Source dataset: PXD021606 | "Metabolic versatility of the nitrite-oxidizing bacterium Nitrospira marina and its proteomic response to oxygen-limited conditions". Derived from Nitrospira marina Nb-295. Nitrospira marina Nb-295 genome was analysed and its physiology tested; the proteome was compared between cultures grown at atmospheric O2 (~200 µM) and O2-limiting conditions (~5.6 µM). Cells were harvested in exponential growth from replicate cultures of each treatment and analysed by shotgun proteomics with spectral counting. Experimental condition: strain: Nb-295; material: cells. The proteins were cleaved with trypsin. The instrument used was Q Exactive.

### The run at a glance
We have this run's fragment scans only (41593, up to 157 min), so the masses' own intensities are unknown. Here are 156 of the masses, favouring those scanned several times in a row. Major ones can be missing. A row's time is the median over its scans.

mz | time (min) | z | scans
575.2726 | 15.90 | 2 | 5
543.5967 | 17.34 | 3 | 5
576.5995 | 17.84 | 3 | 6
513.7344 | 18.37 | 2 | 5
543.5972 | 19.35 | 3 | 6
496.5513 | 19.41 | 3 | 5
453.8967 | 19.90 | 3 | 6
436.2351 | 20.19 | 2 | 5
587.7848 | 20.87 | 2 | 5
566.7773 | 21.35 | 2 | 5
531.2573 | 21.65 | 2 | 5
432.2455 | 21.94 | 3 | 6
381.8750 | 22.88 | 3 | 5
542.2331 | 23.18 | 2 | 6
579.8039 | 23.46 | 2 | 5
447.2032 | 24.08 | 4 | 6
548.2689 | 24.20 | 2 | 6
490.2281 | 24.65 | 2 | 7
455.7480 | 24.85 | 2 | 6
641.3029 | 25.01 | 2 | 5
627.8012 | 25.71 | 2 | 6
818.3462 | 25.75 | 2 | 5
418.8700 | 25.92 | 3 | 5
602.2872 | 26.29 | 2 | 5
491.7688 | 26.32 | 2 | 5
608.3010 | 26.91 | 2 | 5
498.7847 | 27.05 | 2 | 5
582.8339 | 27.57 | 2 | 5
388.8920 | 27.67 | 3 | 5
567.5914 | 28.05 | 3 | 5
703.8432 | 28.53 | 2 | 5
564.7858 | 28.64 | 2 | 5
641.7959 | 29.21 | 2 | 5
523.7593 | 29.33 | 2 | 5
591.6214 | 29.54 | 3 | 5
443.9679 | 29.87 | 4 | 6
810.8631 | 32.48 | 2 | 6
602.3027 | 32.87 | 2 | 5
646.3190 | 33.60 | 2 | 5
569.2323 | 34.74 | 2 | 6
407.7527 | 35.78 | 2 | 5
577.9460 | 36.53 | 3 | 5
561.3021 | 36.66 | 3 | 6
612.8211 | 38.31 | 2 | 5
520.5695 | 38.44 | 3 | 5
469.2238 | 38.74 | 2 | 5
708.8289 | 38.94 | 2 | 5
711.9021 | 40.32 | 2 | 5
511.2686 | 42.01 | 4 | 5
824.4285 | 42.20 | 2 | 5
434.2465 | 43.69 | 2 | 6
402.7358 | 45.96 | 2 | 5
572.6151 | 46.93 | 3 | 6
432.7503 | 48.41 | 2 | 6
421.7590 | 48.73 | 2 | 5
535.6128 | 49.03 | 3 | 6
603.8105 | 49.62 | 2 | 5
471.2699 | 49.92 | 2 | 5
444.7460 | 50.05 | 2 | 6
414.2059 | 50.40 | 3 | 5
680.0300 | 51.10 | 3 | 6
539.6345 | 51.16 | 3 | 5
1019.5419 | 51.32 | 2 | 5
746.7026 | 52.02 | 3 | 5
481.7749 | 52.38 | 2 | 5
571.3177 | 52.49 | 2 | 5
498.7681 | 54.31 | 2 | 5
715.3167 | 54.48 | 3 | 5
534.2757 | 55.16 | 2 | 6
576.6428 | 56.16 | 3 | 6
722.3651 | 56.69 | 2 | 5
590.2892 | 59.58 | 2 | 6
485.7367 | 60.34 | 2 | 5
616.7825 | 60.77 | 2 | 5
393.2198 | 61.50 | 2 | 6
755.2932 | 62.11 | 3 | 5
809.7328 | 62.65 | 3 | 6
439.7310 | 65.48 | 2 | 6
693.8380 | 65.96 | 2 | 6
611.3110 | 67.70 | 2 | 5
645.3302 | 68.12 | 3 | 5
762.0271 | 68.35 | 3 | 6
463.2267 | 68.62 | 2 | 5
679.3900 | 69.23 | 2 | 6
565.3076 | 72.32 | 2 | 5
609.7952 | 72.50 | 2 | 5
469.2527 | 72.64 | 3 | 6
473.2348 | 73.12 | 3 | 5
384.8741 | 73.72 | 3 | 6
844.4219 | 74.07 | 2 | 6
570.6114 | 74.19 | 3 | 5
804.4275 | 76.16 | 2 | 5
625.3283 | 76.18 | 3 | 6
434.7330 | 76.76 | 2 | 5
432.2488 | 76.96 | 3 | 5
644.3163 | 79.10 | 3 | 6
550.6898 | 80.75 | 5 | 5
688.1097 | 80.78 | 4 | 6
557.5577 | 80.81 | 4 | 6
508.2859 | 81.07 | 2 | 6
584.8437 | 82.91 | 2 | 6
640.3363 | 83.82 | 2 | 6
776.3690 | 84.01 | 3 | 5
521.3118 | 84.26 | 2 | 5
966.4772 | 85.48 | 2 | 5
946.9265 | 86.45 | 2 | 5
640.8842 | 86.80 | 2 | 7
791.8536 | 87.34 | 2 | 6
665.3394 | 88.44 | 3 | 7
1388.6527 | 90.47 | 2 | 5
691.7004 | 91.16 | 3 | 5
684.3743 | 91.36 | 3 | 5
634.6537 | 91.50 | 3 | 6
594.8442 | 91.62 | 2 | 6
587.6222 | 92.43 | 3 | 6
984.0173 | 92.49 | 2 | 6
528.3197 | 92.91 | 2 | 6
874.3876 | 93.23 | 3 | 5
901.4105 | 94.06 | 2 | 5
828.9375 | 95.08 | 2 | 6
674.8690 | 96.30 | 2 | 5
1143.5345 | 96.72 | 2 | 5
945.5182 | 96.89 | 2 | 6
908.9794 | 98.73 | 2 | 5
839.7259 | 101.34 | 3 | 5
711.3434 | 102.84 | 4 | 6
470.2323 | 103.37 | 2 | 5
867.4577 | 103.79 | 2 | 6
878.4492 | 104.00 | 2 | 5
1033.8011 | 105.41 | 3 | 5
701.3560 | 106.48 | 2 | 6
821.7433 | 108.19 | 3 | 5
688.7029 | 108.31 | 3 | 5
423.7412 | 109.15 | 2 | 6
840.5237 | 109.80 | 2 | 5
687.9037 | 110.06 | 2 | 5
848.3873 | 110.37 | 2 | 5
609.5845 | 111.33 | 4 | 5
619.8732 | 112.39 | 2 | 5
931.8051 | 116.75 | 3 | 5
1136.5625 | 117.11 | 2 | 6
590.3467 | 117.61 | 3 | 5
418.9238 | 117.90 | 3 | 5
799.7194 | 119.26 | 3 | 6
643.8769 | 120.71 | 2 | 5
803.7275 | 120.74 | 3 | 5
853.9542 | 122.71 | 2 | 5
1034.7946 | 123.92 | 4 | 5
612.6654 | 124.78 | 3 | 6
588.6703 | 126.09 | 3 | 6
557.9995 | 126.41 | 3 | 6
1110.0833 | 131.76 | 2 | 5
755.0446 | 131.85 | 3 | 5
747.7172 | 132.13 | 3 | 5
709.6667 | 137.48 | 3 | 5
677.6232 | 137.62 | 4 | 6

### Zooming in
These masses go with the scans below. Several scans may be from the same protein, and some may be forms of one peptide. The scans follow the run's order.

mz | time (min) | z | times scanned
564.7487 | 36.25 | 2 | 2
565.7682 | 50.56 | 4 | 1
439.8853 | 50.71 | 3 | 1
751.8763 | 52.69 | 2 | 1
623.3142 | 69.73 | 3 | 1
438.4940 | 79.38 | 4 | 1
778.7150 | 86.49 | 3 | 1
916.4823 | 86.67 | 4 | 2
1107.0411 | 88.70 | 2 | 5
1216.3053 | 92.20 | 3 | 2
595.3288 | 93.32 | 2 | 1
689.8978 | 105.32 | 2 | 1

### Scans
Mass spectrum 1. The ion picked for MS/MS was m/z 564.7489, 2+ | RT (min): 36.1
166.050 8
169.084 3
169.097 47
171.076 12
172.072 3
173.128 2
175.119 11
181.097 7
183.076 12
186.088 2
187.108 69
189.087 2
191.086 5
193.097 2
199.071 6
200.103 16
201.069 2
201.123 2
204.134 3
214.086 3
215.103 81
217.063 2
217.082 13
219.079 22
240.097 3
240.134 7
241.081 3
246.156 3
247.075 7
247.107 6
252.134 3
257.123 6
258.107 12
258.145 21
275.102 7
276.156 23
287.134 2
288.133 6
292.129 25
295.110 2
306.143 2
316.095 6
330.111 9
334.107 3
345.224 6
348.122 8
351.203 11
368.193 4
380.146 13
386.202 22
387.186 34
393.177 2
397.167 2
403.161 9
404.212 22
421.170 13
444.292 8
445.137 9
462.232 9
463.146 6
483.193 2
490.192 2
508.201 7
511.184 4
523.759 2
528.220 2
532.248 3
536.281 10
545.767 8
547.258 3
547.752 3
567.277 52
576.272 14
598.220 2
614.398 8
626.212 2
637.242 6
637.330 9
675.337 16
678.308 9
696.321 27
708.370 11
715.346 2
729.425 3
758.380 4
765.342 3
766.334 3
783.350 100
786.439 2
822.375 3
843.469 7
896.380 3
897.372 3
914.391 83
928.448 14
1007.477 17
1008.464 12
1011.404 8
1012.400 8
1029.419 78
Peak annotations: 187.108 -> a2, 189.087 -> int SE-CO, 191.086 -> int MS-CO, 199.071 -> int SE-H2O, 201.069 -> int MS-H2O, 215.103 -> b2, 217.082 -> int SE, 219.079 -> int MS, 240.097 -> int QE-H2O, 247.075 -> int DM, 258.107 -> int QE, 258.145 -> y2-H2O, 276.156 -> y2, 292.129 -> int YQ, 316.095 -> int DMS-H2O, 330.111 -> int MSE-H2O, 334.107 -> int DMS, 348.122 -> int MSE, 380.146 -> int SEY, 386.202 -> y3-H2O, 387.186 -> y3-NH3, 403.161 -> int EYQ-H2O, 404.212 -> y3, 421.170 -> int EYQ, 463.146 -> int DMSE, 508.201 -> int SEYQ, 511.184 -> int MSEY, 567.277 -> y4, 678.308 -> y5-H2O, 696.321 -> y5, 765.342 -> y6-H2O, 783.350 -> y6, 896.380 -> y7-H2O, 897.372 -> y7-NH3, 914.391 -> y7, 1011.404 -> y8-H2O, 1012.400 -> y8-NH3, 1029.419 -> y8
ID: VDMSEYQEK (very strong)

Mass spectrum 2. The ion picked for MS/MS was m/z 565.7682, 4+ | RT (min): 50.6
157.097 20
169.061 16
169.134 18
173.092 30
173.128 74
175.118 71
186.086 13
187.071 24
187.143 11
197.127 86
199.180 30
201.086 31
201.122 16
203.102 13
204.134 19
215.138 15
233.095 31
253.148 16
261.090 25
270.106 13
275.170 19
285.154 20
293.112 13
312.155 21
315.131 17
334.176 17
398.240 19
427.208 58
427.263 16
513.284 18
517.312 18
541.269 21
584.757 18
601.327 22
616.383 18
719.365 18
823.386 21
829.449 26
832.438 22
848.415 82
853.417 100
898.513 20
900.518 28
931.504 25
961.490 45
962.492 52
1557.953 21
Peak annotations: no assignments
ID: no peptide assigned

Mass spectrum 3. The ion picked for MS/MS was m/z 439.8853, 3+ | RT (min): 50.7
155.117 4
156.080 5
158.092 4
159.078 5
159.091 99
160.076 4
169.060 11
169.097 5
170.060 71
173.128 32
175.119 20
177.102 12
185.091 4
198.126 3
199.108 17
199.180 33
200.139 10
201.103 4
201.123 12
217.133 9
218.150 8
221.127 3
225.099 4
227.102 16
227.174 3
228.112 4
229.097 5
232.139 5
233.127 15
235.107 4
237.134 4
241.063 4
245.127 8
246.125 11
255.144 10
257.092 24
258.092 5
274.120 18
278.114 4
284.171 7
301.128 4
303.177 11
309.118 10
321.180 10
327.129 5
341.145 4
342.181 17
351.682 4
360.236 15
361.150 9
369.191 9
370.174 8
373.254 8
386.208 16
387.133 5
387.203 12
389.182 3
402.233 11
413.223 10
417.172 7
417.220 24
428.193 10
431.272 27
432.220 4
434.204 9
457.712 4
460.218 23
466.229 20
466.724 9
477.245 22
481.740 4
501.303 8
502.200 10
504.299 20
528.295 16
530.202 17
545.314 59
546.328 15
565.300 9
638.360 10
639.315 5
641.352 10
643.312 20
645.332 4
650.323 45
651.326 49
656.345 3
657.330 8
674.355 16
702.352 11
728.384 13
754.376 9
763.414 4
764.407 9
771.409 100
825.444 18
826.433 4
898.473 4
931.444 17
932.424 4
Peak annotations: 159.091 -> imm. W, 246.125 -> a2, 274.120 -> b2, 341.145 -> int PEN, 360.236 -> y3, 369.191 -> b3-H2O, 386.208 -> y7++, 387.133 -> int C[Carbamidomethyl]PE, 387.203 -> b3, 431.272 -> y4, 434.204 -> prec-NH3+++, 457.712 -> y8-NH3++, 466.229 -> y8++, 528.295 -> y5-NH3, 545.314 -> y5, 656.345 -> y6-H2O, 657.330 -> y6-NH3, 674.355 -> y6, 754.376 -> y7-NH3, 771.409 -> y7, 931.444 -> y8
ID: WSLC[Carbamidomethyl]PENAGRK (very strong)

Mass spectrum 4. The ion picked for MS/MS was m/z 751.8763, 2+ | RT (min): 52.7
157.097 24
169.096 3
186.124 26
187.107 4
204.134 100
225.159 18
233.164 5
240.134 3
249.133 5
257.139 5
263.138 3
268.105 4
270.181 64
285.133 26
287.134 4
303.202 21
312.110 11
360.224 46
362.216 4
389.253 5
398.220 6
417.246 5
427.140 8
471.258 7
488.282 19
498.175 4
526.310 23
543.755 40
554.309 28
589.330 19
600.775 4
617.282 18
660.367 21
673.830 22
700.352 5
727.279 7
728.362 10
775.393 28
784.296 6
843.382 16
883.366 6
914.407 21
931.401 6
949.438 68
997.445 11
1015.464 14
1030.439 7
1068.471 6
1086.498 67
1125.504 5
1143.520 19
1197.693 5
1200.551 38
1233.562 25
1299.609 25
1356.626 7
Peak annotations: 157.097 -> int GV, 186.124 -> y2-H2O, 187.107 -> y2-NH3, 204.134 -> y2, 257.139 -> int FH-CO, 285.133 -> int FH, 287.134 -> int TQG, 303.202 -> y3, 360.224 -> y4, 398.220 -> int LFH, 471.258 -> y5-NH3, 488.282 -> y5, 589.330 -> y6, 600.775 -> b11++, 660.367 -> y7, 728.362 -> b6, 775.393 -> y8, 843.382 -> b7, 997.445 -> b9-H2O, 1015.464 -> b9, 1125.504 -> b10-H2O, 1143.520 -> b10, 1200.551 -> b11, 1299.609 -> b12, 1356.626 -> b13
ID: GILFHC[Carbamidomethyl]DATQGVGK (very strong)

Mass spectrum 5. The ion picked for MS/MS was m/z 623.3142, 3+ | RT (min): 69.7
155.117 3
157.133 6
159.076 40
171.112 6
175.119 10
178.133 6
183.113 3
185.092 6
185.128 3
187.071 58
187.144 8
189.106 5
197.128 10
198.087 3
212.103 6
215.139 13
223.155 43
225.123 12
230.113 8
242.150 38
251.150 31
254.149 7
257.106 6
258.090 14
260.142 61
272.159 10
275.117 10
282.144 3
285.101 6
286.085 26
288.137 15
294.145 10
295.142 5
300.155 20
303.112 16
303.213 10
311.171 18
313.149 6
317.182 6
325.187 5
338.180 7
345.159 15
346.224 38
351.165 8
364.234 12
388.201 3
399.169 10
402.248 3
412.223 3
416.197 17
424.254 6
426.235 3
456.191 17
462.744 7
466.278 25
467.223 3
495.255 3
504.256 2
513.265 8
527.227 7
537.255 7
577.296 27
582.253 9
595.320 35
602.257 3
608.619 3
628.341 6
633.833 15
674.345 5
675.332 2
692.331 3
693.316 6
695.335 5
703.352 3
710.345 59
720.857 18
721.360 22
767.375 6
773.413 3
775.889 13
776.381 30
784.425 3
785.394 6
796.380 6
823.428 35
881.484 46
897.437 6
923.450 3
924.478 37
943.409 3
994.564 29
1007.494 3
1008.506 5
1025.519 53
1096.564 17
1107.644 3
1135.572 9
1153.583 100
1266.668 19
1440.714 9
Peak annotations: 159.076 -> a2, 171.112 -> int IG, 187.071 -> b2, 187.144 -> int TL-CO, 197.128 -> int TL-H2O, 212.103 -> int GAT-H2O, 215.139 -> int TL, 230.113 -> int GAT, 242.150 -> int IQ, 260.142 -> int C[Propionamide]I-CO, 272.159 -> a3, 275.117 -> int QC[Propionamide]-CO, 282.144 -> b3-H2O, 288.137 -> int C[Propionamide]I, 300.155 -> b3, 303.112 -> int QC[Propionamide], 303.213 -> y2, 345.159 -> int C[Propionamide]IG, 412.223 -> y6++, 416.197 -> int IQC[Propionamide], 462.744 -> y7++, 466.278 -> y3, 504.256 -> y8-H2O++, 513.265 -> y8++, 577.296 -> y10++, 595.320 -> y4, 602.257 -> b5, 633.833 -> y11++, 692.331 -> y5-H2O, 693.316 -> y5-NH3, 710.345 -> y5, 720.857 -> y12++, 721.360 -> y12++ 13C, 775.889 -> y13-H2O++, 776.381 -> y13-NH3++, 823.428 -> y6, 897.437 -> y15-NH3++, 924.478 -> y7, 1008.506 -> y8-NH3, 1025.519 -> y8, 1096.564 -> y9, 1135.572 -> y10-H2O, 1153.583 -> y10, 1266.668 -> y11, 1440.714 -> y12
ID: GEIQC[Propionamide]IGATTLDEYRK (strong)

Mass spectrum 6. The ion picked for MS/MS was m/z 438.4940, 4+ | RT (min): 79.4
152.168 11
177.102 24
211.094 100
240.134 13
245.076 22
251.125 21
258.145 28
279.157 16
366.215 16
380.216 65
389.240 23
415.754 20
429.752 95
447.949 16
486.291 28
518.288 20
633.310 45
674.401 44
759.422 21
Peak annotations: 245.076 -> int DE, 258.145 -> y2-H2O, 380.216 -> b6++, 389.240 -> y3, 429.752 -> b7++, 486.291 -> b8++, 518.288 -> y4, 633.310 -> y5, 759.422 -> b6
ID: RRPYSVVLFDEIEK (strong)

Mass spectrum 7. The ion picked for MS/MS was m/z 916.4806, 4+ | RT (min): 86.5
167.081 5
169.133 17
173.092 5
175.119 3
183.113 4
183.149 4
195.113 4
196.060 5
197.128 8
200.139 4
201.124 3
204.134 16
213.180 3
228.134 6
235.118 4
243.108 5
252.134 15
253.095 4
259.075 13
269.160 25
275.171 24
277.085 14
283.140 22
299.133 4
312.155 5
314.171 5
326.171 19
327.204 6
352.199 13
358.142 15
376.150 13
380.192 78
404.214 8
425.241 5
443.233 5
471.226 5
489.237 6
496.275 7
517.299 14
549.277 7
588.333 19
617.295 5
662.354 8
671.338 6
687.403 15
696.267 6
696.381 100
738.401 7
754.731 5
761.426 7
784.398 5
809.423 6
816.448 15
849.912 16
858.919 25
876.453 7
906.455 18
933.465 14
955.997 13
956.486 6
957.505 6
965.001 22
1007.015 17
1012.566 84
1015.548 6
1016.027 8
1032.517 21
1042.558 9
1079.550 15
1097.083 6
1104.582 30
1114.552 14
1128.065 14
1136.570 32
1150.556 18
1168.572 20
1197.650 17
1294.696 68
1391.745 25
Peak annotations: 204.134 -> y2, 275.171 -> y3, 326.171 -> b3-CH4SO, 404.214 -> y4, 425.241 -> b4-CH4SO, 471.226 -> b4-H2O, 489.237 -> b4, 517.299 -> y5, 588.333 -> y6, 617.295 -> b5, 687.403 -> y7, 816.448 -> y8, 849.912 -> b15-H2O++, 858.919 -> b15++, 1150.556 -> b10-H2O, 1168.572 -> b10
ID: ELM[Oxidation]VQVHDTVPHTVNVVTAGNPPGQPIEVALEAGK (strong)

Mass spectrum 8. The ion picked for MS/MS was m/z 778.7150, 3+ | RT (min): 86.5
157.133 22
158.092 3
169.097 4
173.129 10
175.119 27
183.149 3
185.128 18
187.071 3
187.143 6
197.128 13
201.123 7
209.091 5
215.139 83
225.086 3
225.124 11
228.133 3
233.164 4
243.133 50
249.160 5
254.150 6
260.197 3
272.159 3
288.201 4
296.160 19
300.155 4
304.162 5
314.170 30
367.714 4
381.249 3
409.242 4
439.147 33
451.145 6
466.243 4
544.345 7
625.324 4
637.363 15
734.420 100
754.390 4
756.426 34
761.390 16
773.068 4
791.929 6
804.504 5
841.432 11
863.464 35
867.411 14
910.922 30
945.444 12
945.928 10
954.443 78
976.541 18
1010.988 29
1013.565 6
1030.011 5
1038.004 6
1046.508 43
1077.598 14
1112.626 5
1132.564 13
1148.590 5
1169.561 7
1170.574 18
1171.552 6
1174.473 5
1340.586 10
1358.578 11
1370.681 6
Peak annotations: no assignments
ID: no peptide assigned

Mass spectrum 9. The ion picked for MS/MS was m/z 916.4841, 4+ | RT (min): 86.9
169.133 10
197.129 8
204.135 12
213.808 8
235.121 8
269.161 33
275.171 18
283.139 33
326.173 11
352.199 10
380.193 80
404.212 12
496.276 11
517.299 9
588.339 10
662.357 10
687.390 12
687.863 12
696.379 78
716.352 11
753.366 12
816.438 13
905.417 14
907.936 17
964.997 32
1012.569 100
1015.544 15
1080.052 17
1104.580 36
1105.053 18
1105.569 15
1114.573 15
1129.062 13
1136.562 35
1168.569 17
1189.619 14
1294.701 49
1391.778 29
The same precursor as scan 7 and at about the same time. The peaks in common include that scan's b10, y2, y3, y4, y5, y6 and y8.
Peak annotations: 204.135 -> y2, 275.171 -> y3, 326.173 -> b3-CH4SO, 404.212 -> y4, 517.299 -> y5, 588.339 -> y6, 716.352 -> b6, 753.366 -> b21+++, 816.438 -> y8, 1168.569 -> b10
ID: ELM[Oxidation]VQVHDTVPHTVNVVTAGNPPGQPIEVALEAGK (strong)

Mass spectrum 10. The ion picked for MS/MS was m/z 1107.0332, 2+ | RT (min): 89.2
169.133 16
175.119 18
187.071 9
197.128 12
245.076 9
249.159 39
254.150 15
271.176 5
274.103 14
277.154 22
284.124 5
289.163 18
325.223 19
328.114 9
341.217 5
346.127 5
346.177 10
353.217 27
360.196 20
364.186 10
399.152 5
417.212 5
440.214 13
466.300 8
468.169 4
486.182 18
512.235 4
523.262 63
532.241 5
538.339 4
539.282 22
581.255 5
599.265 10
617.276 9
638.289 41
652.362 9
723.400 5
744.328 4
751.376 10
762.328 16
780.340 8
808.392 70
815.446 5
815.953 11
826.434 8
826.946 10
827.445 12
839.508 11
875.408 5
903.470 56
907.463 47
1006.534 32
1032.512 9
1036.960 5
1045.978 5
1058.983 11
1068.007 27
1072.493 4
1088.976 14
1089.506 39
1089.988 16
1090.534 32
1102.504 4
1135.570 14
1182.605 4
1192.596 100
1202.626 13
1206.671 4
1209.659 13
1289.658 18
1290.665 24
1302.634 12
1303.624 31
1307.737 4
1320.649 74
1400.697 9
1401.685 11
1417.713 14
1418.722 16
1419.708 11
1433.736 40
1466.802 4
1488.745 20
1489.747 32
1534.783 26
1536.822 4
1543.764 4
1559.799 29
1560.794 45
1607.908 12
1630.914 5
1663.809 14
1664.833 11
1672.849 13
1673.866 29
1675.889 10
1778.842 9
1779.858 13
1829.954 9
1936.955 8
Peak annotations: no assignments
ID: no peptide assigned

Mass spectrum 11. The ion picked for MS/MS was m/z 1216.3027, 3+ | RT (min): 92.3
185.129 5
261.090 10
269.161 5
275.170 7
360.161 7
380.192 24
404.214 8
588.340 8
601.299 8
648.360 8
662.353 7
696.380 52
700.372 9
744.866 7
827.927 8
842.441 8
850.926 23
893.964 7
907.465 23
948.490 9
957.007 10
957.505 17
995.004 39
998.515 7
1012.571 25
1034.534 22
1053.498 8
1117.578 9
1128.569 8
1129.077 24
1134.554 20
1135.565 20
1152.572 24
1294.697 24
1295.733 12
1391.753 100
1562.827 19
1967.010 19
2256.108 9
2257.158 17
Relative to scan 7, this peptide measures about 16.01 Da lighter. Recurring here: scan 7's y3, y4 and y6. Moved by the same mass, divided by the ion's charge: scan 7's b5 to 601.299, b10 to 1152.572, b15++ to 850.926.
Peak annotations: 275.170 -> y3, 380.192 -> int PPGQ, 404.214 -> y4, 588.340 -> y6, 601.299 -> b5, 700.372 -> b6, 850.926 -> b15++, 1053.498 -> b9, 1134.554 -> b10-H2O, 1135.565 -> b10-NH3, 1152.572 -> b10
ID: ELMVQVHDTVPHTVNVVTAGNPPGQPIEVALEAGK (weak)

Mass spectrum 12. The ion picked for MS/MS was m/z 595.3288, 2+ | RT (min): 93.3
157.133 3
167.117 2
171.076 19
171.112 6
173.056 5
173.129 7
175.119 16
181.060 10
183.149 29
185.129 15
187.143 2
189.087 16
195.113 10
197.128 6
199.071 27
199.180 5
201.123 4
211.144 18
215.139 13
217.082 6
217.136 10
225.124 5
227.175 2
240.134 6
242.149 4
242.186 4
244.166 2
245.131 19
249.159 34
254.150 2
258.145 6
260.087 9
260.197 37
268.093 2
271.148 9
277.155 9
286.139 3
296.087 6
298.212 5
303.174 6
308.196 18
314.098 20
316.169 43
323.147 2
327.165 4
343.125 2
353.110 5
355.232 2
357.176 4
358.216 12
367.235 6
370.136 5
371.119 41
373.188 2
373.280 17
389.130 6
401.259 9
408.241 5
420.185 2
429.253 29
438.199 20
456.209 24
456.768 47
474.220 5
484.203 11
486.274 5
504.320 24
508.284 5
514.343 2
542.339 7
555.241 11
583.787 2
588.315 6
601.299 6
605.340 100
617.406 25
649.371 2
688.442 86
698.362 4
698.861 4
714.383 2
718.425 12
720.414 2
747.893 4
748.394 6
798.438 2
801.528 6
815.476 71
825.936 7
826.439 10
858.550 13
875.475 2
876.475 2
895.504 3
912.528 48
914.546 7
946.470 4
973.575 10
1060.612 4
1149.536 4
Peak annotations: 189.087 -> a2, 199.071 -> b2-H2O, 217.082 -> b2, 242.149 -> int GIA, 242.186 -> y2-H2O, 260.087 -> int SDG, 260.197 -> y2, 286.139 -> int DGI, 298.212 -> int IAL, 314.098 -> b3-H2O, 316.169 -> int ALM, 355.232 -> int GIAL, 357.176 -> int DGIA, 358.216 -> int LMI, 371.119 -> b4-H2O, 373.280 -> y3, 389.130 -> b4, 429.253 -> int IALM, 484.203 -> b5-H2O, 504.320 -> y4, 555.241 -> b6-H2O, 617.406 -> y5, 688.442 -> y6, 801.528 -> y7, 858.550 -> y8, 973.575 -> y9, 1060.612 -> y10
ID: ESDGIALMILK (very strong)

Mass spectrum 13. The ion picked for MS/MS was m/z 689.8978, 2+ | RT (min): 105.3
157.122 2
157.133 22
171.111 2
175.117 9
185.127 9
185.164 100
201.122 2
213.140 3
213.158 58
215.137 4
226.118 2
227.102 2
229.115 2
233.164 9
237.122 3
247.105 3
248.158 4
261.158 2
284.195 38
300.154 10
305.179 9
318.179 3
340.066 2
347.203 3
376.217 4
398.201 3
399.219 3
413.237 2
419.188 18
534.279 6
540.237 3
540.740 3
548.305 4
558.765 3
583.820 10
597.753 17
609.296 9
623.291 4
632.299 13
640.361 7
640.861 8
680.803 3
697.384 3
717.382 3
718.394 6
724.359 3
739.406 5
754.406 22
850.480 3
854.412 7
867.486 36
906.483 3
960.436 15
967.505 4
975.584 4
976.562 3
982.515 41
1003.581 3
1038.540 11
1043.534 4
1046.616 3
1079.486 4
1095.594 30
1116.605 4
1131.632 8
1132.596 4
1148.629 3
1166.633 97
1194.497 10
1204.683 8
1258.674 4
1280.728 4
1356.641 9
Peak annotations: no assignments
ID: not identified

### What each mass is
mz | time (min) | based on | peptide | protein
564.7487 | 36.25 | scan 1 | VDMSEYQEK | clpC
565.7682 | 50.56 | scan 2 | not assigned | -
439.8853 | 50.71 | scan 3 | WSLC[Carbamidomethyl]PENAGRK | Plastocyanin-like domain-containing protein (A0ABN7LIR6)
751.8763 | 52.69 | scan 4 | GILFHC[Carbamidomethyl]DATQGVGK | iscS
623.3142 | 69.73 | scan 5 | GEIQC[Propionamide]IGATTLDEYRK | clpC
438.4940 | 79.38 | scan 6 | RRPYSVVLFDEIEK | clpC
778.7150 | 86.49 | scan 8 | not assigned | -
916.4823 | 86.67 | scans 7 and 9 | ELM[Oxidation]VQVHDTVPHTVNVVTAGNPPGQPIEVALEAGK | Plastocyanin-like domain-containing protein (A0ABN7LIR6)
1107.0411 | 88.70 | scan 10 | not assigned | -
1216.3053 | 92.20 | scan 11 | ELMVQVHDTVPHTVNVVTAGNPPGQPIEVALEAGK (uncertain) | Plastocyanin-like domain-containing protein (A0ABN7LIR6), if the peptide is right
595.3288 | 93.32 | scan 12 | ESDGIALMILK | clpC
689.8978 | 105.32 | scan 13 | not assigned | -

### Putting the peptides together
- Scans 1, 5, 6 and 12: 4 peptides of Negative regulator of genetic competence ClpC/MecB (clpC, A0A0K2GD33, Nitrospira moscoviensis). These scans cover residues 40-50, 304-319, 569-577 and 605-618 of its 808 residues.
- Scans 3, 7 and 9: 2 peptides of Plastocyanin-like domain-containing protein (NSPZN2_160026, A0ABN7LIR6, Nitrospira defluvii). These scans cover residues 728-738 and 1012-1046 of its 1621 residues. Scan 11 may belong here too.